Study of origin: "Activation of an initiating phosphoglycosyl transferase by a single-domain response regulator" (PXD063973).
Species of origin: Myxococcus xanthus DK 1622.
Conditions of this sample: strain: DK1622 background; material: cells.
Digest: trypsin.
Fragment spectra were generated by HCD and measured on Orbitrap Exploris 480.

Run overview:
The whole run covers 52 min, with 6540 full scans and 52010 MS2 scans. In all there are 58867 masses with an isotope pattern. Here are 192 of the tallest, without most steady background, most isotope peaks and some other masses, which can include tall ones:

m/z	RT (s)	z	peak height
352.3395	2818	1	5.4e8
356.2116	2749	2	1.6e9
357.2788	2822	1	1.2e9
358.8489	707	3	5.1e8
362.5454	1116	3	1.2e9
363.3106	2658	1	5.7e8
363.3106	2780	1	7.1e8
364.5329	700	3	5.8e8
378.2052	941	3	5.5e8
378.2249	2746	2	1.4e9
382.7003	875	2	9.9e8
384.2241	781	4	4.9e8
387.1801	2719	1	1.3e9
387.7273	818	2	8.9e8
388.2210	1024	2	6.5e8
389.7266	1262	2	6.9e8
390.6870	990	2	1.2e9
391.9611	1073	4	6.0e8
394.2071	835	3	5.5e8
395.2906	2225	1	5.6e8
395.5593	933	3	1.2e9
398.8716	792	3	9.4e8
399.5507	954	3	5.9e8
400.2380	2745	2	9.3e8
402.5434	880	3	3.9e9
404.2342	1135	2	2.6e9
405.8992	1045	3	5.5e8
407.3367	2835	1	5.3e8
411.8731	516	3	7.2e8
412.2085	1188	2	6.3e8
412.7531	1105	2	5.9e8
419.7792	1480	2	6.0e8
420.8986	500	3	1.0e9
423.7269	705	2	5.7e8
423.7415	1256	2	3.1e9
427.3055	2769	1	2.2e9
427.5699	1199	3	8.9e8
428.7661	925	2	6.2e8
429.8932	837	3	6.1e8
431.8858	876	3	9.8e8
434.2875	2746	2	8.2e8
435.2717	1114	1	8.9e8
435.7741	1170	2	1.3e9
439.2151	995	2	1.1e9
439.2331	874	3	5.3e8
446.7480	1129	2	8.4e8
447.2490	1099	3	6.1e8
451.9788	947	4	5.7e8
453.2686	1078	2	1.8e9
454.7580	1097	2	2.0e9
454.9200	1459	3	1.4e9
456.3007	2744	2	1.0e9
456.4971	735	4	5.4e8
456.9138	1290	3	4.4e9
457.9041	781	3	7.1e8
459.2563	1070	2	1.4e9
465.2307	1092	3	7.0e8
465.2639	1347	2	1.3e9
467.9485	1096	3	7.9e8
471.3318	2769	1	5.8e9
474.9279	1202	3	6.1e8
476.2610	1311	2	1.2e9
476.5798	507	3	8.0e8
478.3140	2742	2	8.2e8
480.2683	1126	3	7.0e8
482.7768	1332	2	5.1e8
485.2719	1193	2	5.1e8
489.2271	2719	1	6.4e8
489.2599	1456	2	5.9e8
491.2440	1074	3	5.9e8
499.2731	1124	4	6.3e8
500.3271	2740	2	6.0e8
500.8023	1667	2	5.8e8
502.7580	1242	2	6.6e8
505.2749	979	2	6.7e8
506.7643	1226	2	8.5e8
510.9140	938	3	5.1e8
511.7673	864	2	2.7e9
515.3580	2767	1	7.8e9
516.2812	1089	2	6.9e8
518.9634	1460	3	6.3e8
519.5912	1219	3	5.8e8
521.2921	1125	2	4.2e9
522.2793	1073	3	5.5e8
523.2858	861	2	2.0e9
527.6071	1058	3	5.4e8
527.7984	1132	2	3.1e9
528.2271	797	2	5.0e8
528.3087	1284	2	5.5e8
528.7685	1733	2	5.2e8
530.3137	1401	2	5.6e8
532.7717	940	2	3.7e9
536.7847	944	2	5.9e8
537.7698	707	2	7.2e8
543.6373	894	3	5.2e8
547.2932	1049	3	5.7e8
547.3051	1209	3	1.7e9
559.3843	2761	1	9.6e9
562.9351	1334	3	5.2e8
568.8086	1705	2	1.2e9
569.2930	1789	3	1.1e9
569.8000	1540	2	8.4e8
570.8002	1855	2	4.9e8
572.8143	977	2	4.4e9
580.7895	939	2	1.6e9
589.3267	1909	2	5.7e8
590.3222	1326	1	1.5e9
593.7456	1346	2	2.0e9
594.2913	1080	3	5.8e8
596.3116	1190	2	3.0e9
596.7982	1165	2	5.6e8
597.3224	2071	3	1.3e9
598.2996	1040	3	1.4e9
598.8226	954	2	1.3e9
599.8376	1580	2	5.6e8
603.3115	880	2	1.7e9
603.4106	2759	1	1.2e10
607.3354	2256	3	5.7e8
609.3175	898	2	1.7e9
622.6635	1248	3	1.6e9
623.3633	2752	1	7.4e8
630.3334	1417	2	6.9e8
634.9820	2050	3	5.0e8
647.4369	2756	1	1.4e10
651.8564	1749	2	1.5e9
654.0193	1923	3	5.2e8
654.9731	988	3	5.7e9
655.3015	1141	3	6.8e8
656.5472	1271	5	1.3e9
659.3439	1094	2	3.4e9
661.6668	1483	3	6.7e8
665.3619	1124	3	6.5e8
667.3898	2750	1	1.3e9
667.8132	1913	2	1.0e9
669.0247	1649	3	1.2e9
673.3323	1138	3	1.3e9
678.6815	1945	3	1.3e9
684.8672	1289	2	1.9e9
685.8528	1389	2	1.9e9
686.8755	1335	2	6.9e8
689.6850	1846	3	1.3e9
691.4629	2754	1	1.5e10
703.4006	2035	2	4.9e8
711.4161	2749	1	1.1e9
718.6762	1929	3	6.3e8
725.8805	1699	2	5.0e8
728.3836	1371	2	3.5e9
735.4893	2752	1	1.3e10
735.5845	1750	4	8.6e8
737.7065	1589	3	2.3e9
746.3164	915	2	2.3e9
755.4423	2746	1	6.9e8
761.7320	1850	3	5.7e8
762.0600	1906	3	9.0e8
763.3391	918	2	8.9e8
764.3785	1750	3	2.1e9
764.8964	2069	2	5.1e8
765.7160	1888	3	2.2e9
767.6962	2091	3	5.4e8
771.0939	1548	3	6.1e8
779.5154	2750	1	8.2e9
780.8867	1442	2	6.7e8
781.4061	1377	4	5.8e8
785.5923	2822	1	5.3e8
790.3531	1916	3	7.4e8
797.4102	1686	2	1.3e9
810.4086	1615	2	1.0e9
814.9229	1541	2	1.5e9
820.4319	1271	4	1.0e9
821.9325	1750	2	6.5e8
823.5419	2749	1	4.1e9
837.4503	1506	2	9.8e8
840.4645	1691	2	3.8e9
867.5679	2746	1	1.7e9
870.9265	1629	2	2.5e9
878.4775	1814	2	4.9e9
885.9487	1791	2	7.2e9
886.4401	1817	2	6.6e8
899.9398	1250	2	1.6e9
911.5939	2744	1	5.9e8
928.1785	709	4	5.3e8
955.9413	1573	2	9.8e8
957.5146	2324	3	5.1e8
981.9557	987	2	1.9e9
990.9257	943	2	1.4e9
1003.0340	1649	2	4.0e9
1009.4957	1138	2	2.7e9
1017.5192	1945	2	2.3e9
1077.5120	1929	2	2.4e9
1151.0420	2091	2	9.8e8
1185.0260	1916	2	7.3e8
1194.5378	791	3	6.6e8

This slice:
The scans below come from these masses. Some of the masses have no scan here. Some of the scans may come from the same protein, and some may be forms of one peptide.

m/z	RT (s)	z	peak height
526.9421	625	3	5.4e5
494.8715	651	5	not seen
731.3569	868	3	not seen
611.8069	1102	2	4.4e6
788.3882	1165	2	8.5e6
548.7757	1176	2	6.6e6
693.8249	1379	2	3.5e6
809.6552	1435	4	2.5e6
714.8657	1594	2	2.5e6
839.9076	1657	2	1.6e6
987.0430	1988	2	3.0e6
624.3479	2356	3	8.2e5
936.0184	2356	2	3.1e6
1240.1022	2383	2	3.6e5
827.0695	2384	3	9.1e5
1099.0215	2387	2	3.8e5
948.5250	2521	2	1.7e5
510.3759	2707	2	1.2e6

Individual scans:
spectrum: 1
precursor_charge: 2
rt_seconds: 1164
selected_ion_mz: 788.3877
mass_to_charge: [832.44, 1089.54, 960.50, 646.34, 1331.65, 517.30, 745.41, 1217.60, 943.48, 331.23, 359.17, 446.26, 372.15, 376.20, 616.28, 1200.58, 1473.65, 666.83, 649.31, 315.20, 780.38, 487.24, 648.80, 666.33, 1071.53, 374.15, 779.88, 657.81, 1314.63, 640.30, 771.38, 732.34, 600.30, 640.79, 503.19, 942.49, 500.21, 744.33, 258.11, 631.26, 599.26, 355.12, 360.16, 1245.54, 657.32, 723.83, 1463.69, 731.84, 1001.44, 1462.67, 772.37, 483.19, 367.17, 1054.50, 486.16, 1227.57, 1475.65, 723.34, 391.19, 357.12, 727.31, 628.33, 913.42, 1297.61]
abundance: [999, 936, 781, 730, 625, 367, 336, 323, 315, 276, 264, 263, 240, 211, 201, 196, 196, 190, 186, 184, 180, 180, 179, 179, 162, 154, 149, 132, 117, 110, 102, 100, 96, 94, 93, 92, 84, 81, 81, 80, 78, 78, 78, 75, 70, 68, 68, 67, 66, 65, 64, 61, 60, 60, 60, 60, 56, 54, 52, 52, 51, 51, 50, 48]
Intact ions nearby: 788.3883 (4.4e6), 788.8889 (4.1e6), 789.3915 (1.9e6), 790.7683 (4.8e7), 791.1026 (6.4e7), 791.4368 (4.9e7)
Peak identities:
331.23 → y3 +IAK
446.26 → y4 +D
517.30 → y5 +A
646.34 → y6 +E
745.41 → y7 +V
832.44 → y8 +S
960.50 → y9 +Q
1089.54 → y10 +E
1217.60 → y11 +Q
1331.65 → y12 +N
666.33 → y12^2
731.84 → y13^2 +M
359.17 → b3 +IMN
487.24 → b4 +Q
616.28 → b5 +E
744.33 → b6 +Q
1245.54 → b11
628.33 → y6-H2O
942.49 → y9-H2O
943.48 → y9-NH3
1071.53 → y10-H2O
1200.58 → y11-NH3
600.30 → y11-H2O^2
1314.63 → y12-NH3
657.32 → y12-H2O^2
657.81 → y12-NH3^2
723.34 → y13-NH3^2
599.26 → b5-NH3
727.31 → b6-NH3
779.88 → precursor-NH3^2
258.11 → internal-QE
372.15 → internal-NQE
374.15 → internal-MNQ
500.21 → internal-NQEQ
503.19 → internal-MNQE
666.83 → y12^2 iso1
723.83 → y13-NH3^2 iso1
732.34 → y13^2 iso1
780.38 → precursor-NH3^2 iso1
Putative peptide: IMNQEQSVEADIAK
Match confidence: 0.99
Alternatives: n/a
Source protein: Uncharacterized protein (MXAN_4602, Q1D3K3)

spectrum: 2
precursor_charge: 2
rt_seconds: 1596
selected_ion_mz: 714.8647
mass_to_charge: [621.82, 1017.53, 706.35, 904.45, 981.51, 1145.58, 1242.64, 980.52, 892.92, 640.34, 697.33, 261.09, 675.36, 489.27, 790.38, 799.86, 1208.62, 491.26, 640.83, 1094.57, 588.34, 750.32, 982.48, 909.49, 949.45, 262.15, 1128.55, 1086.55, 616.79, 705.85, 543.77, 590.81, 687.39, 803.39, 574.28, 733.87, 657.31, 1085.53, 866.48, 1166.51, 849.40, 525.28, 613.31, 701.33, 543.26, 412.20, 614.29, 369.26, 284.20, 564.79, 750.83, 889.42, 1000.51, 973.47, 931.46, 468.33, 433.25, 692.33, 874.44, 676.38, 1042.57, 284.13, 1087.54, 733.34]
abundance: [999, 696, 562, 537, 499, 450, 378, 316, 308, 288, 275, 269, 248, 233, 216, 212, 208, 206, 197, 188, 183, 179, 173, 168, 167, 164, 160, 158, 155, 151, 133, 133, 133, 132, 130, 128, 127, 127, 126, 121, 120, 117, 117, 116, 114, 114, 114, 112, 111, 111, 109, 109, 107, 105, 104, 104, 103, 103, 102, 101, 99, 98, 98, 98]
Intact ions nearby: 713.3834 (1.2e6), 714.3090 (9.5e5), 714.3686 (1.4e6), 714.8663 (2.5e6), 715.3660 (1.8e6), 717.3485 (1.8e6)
Peak identities:
262.15 → y2 +SR
489.27 → y4 +NL
588.34 → y5 +V
675.36 → y6 +S
790.38 → y7 +D
904.45 → y8 +N
1017.53 → y9 +L
1145.58 → y10 +Q
1242.64 → y11 +P
621.82 → y11^2
284.13 → b2 +WP
412.20 → b3 +Q
525.28 → b4 +L
1000.51 → y9-NH3
1128.55 → y10-NH3
564.79 → y10-NH3^2
613.31 → y11-NH3^2
705.85 → precursor-H2O^2
706.35 → precursor-NH3^2
Putative peptide: WPQLNDSVNLSR
Match confidence: 0.99
Alternatives: n/a
Source protein: Uncharacterized protein (MXAN_4602, Q1D3K3)

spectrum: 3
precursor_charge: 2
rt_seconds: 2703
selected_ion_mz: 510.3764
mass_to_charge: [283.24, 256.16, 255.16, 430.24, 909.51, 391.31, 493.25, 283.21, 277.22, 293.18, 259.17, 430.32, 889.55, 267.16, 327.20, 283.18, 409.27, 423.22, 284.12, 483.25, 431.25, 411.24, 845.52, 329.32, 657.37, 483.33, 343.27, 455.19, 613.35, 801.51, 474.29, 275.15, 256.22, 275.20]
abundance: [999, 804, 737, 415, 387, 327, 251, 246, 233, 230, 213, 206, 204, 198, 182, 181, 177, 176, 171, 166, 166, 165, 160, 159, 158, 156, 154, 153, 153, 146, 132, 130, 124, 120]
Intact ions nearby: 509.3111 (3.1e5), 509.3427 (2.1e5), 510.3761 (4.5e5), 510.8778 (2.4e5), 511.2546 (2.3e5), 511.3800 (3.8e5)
Peak identities: nothing assigned
Putative peptide: not identified

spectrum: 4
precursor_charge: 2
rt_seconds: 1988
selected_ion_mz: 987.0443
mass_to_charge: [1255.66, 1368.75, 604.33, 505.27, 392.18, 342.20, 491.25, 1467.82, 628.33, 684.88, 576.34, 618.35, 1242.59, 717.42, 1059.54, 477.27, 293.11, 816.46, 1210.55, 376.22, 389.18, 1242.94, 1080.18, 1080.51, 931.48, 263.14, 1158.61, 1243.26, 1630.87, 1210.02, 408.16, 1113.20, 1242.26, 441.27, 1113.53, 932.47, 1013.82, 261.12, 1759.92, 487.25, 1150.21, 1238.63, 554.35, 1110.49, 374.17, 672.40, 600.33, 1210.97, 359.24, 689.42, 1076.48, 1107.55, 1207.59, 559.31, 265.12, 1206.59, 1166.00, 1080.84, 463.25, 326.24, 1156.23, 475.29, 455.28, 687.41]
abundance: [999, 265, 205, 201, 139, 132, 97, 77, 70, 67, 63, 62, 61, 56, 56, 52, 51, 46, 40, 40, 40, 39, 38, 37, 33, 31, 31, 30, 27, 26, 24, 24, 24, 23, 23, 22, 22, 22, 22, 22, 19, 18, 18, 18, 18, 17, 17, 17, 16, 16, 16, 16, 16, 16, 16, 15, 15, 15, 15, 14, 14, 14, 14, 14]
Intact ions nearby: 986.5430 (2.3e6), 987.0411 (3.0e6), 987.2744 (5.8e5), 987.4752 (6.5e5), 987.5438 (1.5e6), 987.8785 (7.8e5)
Peak identities:
359.24 → y3 +LAR
687.41 → y6 +QSL
816.46 → y7 +E
931.48 → y8 +D
1059.54 → y9 +Q
1158.61 → y10 +V
1255.66 → y11 +P
628.33 → y11^2
1368.75 → y12 +L
684.88 → y12^2
1467.82 → y13 +V
1630.87 → y14 +Y
1759.92 → y15 +E
342.20 → b3 +IVE
505.27 → b4 +Y
604.33 → b5 +V
717.42 → b6 +L
1238.63 → y11-NH3
487.25 → b4-H2O
477.27 → a4
576.34 → a5
689.42 → a6
263.14 → internal-YV
265.12 → internal-EY-CO
293.11 → internal-EY
374.17 → internal-VEY-H2O
376.22 → internal-YVL
392.18 → internal-VEY
491.25 → internal-VEYV
Putative peptide: IVEYVLPVQDEQSLLAR at M+1
Match confidence: 0.99
Alternatives: n/a
Source protein: Uncharacterized protein (MXAN_4602, Q1D3K3)

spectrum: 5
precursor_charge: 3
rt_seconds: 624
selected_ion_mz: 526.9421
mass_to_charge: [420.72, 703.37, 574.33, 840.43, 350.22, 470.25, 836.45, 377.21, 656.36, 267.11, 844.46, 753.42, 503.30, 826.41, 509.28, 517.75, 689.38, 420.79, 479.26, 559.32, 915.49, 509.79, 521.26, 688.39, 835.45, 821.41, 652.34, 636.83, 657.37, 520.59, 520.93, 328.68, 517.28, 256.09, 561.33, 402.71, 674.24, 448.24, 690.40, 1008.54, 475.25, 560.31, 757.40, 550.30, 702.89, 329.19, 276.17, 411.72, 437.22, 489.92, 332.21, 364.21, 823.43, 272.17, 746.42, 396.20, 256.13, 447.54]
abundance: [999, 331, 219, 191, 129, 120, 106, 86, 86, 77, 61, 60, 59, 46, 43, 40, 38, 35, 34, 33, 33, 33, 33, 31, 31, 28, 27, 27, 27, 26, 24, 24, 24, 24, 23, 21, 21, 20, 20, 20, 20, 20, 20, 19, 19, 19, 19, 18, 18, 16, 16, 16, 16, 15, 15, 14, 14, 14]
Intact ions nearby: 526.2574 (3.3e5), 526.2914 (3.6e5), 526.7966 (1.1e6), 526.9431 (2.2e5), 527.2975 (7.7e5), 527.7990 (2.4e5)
Peak identities:
559.32 → y5
656.36 → y6 +P
328.68 → y6^2
753.42 → y7 +P
377.21 → y7^2
1008.54 → y10 +PSA
702.89 → y14^2
826.41 → b9
560.31 → y11-NH3^2
521.26 → precursor-NH3^3
Putative peptide: SSGPNKPSAPPPVESK
Match confidence: 0.70
Alternatives: something unlisted [0.30]
Source protein: Uncharacterized protein (MXAN_7271, Q1CW39), if the peptide is right

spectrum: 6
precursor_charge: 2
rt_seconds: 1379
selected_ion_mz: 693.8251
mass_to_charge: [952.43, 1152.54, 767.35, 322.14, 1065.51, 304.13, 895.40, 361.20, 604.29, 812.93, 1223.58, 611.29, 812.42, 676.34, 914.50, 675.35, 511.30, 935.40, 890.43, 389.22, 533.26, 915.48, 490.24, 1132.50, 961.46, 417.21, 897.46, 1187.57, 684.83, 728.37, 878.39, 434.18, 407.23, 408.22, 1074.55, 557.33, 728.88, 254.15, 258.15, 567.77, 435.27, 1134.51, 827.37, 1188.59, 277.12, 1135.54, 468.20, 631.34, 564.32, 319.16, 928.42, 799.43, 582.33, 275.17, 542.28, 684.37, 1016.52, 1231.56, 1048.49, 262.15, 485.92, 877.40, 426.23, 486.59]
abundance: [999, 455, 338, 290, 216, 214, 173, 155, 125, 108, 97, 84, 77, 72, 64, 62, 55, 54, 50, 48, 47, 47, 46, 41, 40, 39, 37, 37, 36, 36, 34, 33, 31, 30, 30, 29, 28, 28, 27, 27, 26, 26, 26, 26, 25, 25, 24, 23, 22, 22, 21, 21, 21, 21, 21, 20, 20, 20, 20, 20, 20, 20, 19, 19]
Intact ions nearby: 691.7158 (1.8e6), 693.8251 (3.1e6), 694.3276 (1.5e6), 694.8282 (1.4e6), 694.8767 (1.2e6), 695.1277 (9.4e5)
Peak identities:
361.20 → y2 +WR
490.24 → y3 +E
604.29 → y4 +N
767.35 → y5 +Y
895.40 → y6 +Q
952.43 → y7 +G
1065.51 → y8 +L
533.26 → y8^2
1152.54 → y9 +S
1223.58 → y10 +A
322.14 → b3 +YAS
877.40 → y6-H2O
878.39 → y6-NH3
935.40 → y7-NH3
468.20 → y7-NH3^2
1048.49 → y8-NH3
567.77 → y9-H2O^2
304.13 → b3-H2O
417.21 → b4-H2O
258.15 → internal-SLG
Putative peptide: YASLGQYNEWR
Match confidence: 0.99
Alternatives: n/a
Source protein: Uncharacterized protein (MXAN_4602, Q1D3K3)

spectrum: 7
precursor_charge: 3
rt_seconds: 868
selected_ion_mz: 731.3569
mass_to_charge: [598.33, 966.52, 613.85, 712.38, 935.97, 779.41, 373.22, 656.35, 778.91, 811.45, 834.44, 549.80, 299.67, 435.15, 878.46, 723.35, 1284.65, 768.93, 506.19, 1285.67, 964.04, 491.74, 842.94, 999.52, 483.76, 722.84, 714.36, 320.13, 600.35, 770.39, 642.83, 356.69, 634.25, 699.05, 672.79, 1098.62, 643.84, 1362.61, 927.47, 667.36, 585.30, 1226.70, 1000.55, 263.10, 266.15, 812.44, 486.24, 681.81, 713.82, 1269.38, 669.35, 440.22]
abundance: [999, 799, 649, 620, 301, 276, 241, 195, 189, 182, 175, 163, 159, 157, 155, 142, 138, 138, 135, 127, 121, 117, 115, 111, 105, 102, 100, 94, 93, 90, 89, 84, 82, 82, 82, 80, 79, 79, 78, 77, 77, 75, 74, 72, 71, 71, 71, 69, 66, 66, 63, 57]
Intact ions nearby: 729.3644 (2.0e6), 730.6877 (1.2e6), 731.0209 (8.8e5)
Peak identities:
373.22 → y3 +PTR
598.33 → y5 +PQ
299.67 → y5^2
712.38 → y6 +N
356.69 → y6^2
811.45 → y7 +V
999.52 → y9 +ST
1284.65 → y12 +PST
642.83 → y12^2
778.91 → y15^2 +GSK
842.94 → y16^2 +Q
878.46 → y17^2 +A
935.97 → y18^2 +D
320.13 → b3 +DGF
435.15 → b4 +D
506.19 → b5 +A
634.25 → b6 +Q
585.30 → y11-H2O^2
770.39 → y15-NH3^2
834.44 → y16-NH3^2
1362.61 → b14-NH3
681.81 → b14-NH3^2
263.10 → internal-FD
779.41 → y15^2 iso1
Putative peptide: DGFDAQGSKPSTSTVNPQPTR at M+2
Match confidence: 0.99
Alternatives: n/a
Source protein: Uncharacterized protein (MXAN_7271, Q1CW39)

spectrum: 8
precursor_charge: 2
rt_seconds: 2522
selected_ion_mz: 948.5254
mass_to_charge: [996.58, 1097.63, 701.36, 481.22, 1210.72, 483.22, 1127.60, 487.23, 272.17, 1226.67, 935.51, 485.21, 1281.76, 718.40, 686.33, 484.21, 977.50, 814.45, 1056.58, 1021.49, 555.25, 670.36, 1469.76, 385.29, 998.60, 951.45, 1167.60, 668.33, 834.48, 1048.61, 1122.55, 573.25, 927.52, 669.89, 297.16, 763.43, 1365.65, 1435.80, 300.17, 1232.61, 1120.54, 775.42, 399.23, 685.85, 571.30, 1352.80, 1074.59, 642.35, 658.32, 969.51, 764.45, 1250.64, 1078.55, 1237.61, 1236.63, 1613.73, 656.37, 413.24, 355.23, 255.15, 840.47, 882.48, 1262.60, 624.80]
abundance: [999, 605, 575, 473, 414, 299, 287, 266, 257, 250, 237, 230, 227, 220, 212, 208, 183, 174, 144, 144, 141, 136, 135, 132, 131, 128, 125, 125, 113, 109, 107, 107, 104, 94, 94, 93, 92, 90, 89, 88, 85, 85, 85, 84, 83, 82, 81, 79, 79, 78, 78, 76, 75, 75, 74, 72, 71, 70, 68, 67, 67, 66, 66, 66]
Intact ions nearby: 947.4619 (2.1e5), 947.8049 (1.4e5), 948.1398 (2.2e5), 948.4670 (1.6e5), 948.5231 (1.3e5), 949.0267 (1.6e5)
Peak identities:
996.58 → y10
1097.63 → y11 +T
1210.72 → y12 +L
1281.76 → y13 +A
1352.80 → y14 +A
686.33 → b7
668.33 → b7-H2O
355.23 → internal-VAAL
Putative peptide: LSLDDAALTPDAVAALLAR
Match confidence: 0.90
Alternatives: n/a
Source protein: Uncharacterized protein (MXAN_2346, Q1D9V7)

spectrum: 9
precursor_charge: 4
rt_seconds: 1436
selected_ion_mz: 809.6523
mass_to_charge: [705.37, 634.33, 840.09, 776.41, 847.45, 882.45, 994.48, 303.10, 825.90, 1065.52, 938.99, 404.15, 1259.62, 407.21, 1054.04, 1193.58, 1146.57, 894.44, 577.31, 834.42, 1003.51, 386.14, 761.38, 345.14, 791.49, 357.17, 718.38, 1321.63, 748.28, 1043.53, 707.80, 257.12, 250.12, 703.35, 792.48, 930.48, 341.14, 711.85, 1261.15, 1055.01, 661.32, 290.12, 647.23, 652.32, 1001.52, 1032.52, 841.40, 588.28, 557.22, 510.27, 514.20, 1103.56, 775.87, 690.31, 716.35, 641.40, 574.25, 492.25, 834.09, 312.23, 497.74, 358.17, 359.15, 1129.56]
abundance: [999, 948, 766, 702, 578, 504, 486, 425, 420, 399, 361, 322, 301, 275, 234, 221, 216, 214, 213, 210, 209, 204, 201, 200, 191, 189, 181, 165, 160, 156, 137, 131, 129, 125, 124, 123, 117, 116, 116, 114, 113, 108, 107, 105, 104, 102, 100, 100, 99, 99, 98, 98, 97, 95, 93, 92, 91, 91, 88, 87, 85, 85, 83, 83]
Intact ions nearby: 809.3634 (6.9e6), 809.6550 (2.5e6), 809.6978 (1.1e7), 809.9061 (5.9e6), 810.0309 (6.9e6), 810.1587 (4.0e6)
Peak identities:
1043.53 → y9
711.85 → y12^2 +QNH
761.38 → y13^2 +V
825.90 → y14^2 +E
882.45 → y15^2 +L
938.99 → y16^2 +L
1003.51 → y17^2 +E
1054.04 → y18^2 +T
1146.57 → y20^2 +GQ
1259.62 → y22^2 +PE
840.09 → y22^3
894.44 → y23^3 +Y
312.23 → b3 +VVL
718.38 → b6 +ENY
1129.56 → b10
930.48 → y16-NH3^2
290.12 → internal-MGT
357.17 → internal-LEN
Putative peptide: VVLENYPEGQTELLEVQNHPQKPEMGTR
Match confidence: 0.90
Alternatives: n/a
Source protein: Glutamine--tRNA ligase (glnS, Q1D9U0)

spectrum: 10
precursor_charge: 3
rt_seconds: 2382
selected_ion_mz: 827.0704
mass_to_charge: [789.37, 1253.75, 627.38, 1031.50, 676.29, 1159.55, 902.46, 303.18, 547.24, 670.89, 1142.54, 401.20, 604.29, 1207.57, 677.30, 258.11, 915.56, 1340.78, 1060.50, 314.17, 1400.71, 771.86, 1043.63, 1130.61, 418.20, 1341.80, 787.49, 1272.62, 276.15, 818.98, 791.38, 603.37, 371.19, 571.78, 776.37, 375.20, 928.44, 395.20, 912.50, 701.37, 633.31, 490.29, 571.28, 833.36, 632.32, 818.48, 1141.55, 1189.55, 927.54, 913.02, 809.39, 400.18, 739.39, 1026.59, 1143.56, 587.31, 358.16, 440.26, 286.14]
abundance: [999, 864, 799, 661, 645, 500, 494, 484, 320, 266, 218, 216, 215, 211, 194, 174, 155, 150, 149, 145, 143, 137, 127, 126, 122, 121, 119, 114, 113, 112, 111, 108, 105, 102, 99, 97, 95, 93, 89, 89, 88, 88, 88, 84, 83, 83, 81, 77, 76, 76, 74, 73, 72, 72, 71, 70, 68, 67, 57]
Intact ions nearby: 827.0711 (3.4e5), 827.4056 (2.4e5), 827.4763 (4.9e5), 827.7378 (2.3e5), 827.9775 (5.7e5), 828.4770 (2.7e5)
Peak identities:
303.18 → y2 +QR
418.20 → y3 +D
676.29 → y5 +EE
789.37 → y6 +I
395.20 → y6^2
902.46 → y7 +I
1031.50 → y8 +E
1159.55 → y9 +Q
1272.62 → y10 +L
547.24 → b5
833.36 → b8 +TQG
1060.50 → b10 +LN
1207.57 → b11 +F
1141.55 → y9-H2O
1142.54 → y9-NH3
571.28 → y9-H2O^2
701.37 → y11-H2O^2
286.14 → b3-H2O
400.18 → b4-H2O
928.44 → b9-H2O
1189.55 → b11-H2O
276.15 → a3
258.11 → internal-QE
371.19 → internal-LQE
375.20 → internal-LNF
571.78 → y9-H2O^2 iso1
Putative peptide: TTTNETQGLNFLQEIIEEDQR
Match confidence: 0.99
Alternatives: n/a
Source protein: Glutamine--tRNA ligase (glnS, Q1D9U0)

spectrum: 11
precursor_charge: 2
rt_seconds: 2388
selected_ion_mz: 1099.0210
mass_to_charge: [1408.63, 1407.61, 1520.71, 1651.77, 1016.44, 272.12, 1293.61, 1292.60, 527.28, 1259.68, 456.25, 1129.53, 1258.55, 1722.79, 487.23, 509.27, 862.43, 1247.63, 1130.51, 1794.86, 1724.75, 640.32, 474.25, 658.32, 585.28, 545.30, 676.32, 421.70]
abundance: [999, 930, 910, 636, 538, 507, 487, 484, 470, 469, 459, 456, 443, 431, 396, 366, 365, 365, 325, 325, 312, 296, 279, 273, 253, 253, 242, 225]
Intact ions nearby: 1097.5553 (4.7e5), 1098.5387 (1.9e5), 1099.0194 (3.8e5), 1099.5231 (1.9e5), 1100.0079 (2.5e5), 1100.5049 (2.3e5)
Peak identities: nothing assigned
Putative peptide: unknown

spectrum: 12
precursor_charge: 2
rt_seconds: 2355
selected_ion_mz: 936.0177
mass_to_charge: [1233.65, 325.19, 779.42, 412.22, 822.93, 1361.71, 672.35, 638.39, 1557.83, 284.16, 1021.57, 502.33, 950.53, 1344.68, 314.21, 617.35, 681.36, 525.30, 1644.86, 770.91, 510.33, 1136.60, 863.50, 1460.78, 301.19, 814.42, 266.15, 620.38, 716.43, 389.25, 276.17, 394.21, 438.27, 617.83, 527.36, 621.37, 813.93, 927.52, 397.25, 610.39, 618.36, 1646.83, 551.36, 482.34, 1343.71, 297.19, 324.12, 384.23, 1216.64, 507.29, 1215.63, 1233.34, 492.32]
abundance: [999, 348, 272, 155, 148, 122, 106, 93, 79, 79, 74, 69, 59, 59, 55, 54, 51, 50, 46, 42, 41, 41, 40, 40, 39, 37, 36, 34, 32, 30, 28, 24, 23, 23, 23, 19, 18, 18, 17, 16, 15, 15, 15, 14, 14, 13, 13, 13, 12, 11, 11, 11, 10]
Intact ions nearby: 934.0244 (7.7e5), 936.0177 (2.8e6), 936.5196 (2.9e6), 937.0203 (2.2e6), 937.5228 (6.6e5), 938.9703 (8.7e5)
Peak identities:
276.17 → y2 +TR
389.25 → y3 +L
502.33 → y4 +L
716.43 → y6 +VD
863.50 → y7 +F
950.53 → y8 +S
1021.57 → y9 +A
1136.60 → y10 +D
1233.65 → y11 +P
1361.71 → y12 +Q
681.36 → y12^2
1460.78 → y13 +V
1557.83 → y14 +P
779.42 → y14^2
1644.86 → y15 +S
822.93 → y15^2
314.21 → b3 +ILS
510.33 → b5 +PV
638.39 → b6 +Q
1215.63 → y11-H2O
1343.71 → y12-H2O
1344.68 → y12-NH3
672.35 → y12-H2O^2
770.91 → y14-NH3^2
813.93 → y15-H2O^2
814.42 → y15-NH3^2
492.32 → b5-H2O
620.38 → b6-H2O
482.34 → a5
610.39 → a6
266.15 → internal-SPV-H2O
284.16 → internal-SPV
325.19 → internal-PVQ
397.25 → internal-LSPV
412.22 → internal-SPVQ
1216.64 → y11-H2O iso1
Putative peptide: ILSPVQPDASFVDLLTR
Match confidence: 0.99
Alternatives: n/a
Source protein: Uncharacterized protein (MXAN_4602, Q1D3K3)

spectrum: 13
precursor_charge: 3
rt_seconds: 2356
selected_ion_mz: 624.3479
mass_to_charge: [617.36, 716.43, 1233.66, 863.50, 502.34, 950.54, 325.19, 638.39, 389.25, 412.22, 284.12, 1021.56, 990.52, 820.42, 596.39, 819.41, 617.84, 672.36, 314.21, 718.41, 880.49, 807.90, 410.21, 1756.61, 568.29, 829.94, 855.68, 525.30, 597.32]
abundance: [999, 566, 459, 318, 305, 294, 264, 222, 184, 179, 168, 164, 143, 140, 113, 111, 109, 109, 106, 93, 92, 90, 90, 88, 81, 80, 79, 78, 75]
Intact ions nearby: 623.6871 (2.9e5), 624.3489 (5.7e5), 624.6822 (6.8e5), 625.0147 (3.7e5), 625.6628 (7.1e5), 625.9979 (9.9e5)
The same neutral mass as scan 12, at another charge and at about the same time. Recurring here: that scan's b6, y3, y4, y6, y7, y8, y9 and y11.
Peak identities:
389.25 → y3 +LTR
502.34 → y4 +L
617.36 → y5 +D
716.43 → y6 +V
863.50 → y7 +F
950.54 → y8 +S
1021.56 → y9 +A
1233.66 → y11 +PD
314.21 → b3 +ILS
638.39 → b6 +PVQ
672.36 → y12-H2O^2
718.41 → b7-NH3
990.52 → b10-H2O
284.12 → internal-PDA
325.19 → internal-PVQ
412.22 → internal-SPVQ
Putative peptide: ILSPVQPDASFVDLLTR
Match confidence: 0.99
Alternatives: n/a
Source protein: Uncharacterized protein (MXAN_4602, Q1D3K3)

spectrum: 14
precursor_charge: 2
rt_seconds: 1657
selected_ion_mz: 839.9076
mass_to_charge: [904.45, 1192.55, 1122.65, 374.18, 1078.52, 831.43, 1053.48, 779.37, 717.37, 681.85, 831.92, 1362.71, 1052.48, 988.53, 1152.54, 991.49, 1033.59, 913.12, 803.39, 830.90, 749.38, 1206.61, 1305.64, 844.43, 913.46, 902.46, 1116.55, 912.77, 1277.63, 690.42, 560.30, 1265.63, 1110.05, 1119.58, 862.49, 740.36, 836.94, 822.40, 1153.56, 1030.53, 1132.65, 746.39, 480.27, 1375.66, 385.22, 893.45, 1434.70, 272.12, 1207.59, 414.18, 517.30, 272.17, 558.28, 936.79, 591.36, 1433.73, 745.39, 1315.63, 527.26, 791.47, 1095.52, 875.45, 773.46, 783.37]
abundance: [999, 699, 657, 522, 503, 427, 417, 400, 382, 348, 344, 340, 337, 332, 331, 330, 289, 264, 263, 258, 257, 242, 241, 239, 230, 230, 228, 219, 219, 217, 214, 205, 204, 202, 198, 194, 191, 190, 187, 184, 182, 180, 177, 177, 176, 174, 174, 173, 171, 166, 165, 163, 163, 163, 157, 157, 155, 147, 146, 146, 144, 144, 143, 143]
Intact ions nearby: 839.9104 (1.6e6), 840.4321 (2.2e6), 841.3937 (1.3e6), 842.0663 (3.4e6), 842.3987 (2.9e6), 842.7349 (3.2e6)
Peak identities:
904.45 → y8
991.49 → y9 +S
1078.52 → y10 +S
1192.55 → y11 +N
1305.64 → y12 +I
1434.70 → y13 +E
783.37 → y14^2 +M
374.18 → b3 +LME
1375.66 → b13
830.90 → precursor-H2O^2
272.12 → internal-SSP
Putative peptide: LMEINSSPGFEGLER
Match confidence: 0.99
Alternatives: n/a
Source protein: Ribosomal protein S6 modification protein (rimK, Q1DFE7)

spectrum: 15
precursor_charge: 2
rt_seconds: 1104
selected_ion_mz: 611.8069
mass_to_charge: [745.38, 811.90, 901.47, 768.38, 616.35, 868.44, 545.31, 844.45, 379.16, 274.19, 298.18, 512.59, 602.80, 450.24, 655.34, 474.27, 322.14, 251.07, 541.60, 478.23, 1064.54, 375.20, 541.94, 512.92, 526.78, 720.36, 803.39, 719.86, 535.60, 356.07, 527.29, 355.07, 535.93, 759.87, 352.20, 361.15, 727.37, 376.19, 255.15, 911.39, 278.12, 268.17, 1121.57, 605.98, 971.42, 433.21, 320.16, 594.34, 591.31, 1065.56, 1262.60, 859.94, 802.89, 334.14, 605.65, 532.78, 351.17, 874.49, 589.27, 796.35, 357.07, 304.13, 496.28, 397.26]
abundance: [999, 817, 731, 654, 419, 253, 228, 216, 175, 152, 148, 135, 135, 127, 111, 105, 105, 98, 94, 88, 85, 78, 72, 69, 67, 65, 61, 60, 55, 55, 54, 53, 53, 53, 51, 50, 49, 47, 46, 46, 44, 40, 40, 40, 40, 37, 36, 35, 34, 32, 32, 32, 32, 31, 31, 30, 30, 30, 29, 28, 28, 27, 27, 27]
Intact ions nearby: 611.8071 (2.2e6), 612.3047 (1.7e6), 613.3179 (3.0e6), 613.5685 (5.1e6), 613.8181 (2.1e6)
Peak identities:
375.20 → y3 +EAR
474.27 → y4 +V
545.31 → y5 +A
616.35 → y6 +A
745.38 → y7 +E
844.45 → y8 +V
901.47 → y9 +G
1064.54 → y10 +Y
532.78 → y10^2
1121.57 → y11 +G
322.14 → b3 +TGY
379.16 → b4 +G
478.23 → b5 +V
527.29 → y5-H2O
727.37 → y7-H2O
304.13 → b3-H2O
361.15 → b4-H2O
351.17 → a4
450.24 → a5
602.80 → precursor-H2O^2
278.12 → internal-GYG
320.16 → internal-YGV
Putative peptide: TGYGVEAAVEAR
Match confidence: 0.90
Alternatives: ASYGVEAAVEAR [0.10]
The fragments do not clearly separate these candidates.
Source protein: Uncharacterized protein (MXAN_4602, Q1D3K3)

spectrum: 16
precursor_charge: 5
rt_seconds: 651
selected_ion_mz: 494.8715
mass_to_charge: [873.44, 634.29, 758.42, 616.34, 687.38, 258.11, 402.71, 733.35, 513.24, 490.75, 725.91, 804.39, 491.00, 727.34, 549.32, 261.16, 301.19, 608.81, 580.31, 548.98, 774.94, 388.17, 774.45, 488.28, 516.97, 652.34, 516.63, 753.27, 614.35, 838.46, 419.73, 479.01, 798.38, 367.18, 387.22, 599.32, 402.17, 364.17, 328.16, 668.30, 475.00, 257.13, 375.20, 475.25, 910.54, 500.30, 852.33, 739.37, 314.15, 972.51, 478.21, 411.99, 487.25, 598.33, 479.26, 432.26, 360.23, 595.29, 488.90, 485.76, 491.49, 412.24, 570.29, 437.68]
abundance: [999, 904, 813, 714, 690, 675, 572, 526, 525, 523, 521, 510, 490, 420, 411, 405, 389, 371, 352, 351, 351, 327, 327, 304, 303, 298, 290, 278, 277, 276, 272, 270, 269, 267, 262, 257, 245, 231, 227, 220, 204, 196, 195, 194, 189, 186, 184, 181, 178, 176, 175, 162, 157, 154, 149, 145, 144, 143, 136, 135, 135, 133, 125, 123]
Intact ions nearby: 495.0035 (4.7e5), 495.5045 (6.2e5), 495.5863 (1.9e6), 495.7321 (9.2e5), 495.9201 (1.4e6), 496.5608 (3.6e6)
Peak identities:
910.54 → y9
725.91 → y14^2
774.45 → y15^2 +P
516.63 → y15^3
548.98 → y16^3 +P
972.51 → b20^2
516.97 → y15^3 iso1
549.32 → y16^3 iso1
774.94 → y15^2 iso1
Putative peptide: SSGPNKPSAPPPVESKPASKPSPVK
Match confidence: 0.90
Alternatives: n/a
Source protein: Uncharacterized protein (MXAN_7271, Q1CW39)
Probably co-isolated: DAAVM[+15.9949]DAPGK [z=2] - b3 258.11, y3 301.19, y5 487.25, y6 634.29, y8 804.39

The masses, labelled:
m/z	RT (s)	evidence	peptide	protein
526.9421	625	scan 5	SSGPNKPSAPPPVESK (uncertain)	Uncharacterized protein (Q1CW39), if the peptide is right
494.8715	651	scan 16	SSGPNKPSAPPPVESKPASKPSPVK	Uncharacterized protein (Q1CW39)
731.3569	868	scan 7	DGFDAQGSKPSTSTVNPQPTR at M+2	Uncharacterized protein (Q1CW39)
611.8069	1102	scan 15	TGYGVEAAVEAR	Uncharacterized protein (Q1D3K3)
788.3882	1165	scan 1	IMNQEQSVEADIAK	Uncharacterized protein (Q1D3K3)
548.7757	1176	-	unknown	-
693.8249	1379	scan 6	YASLGQYNEWR	Uncharacterized protein (Q1D3K3)
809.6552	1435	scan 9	VVLENYPEGQTELLEVQNHPQKPEMGTR	glnS
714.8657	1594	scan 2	WPQLNDSVNLSR	Uncharacterized protein (Q1D3K3)
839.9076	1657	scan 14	LMEINSSPGFEGLER	rimK
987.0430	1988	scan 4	IVEYVLPVQDEQSLLAR at M+1	Uncharacterized protein (Q1D3K3)
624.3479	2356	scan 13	ILSPVQPDASFVDLLTR	Uncharacterized protein (Q1D3K3)
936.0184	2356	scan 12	ILSPVQPDASFVDLLTR	Uncharacterized protein (Q1D3K3)
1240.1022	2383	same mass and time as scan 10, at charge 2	TTTNETQGLNFLQEIIEEDQR	glnS
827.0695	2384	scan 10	TTTNETQGLNFLQEIIEEDQR	glnS
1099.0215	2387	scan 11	unknown	-
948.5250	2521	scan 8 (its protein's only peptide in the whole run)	LSLDDAALTPDAVAALLAR	Uncharacterized protein (Q1D9V7) (rests on one peptide)
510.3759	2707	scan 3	unknown	-

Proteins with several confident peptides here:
- Scans 1, 2, 4, 6, 12, 13 and 15: 6 peptides of Uncharacterized protein (MXAN_4602, Q1D3K3). These scans cover residues 5-21, 76-92, 197-208, 227-240, 243-254 and 266-276 of its 324 residues.
- Scans 7 and 16: 2 peptides of Uncharacterized protein (MXAN_7271, Q1CW39). These scans cover residues 17-62 of its 300 residues. Scan 5 may belong here too.
- Scans 9 and 10: 2 peptides of Glutamine--tRNA ligase (glnS, Q1D9U0). These scans cover residues 2-22 and 354-381 of its 562 residues.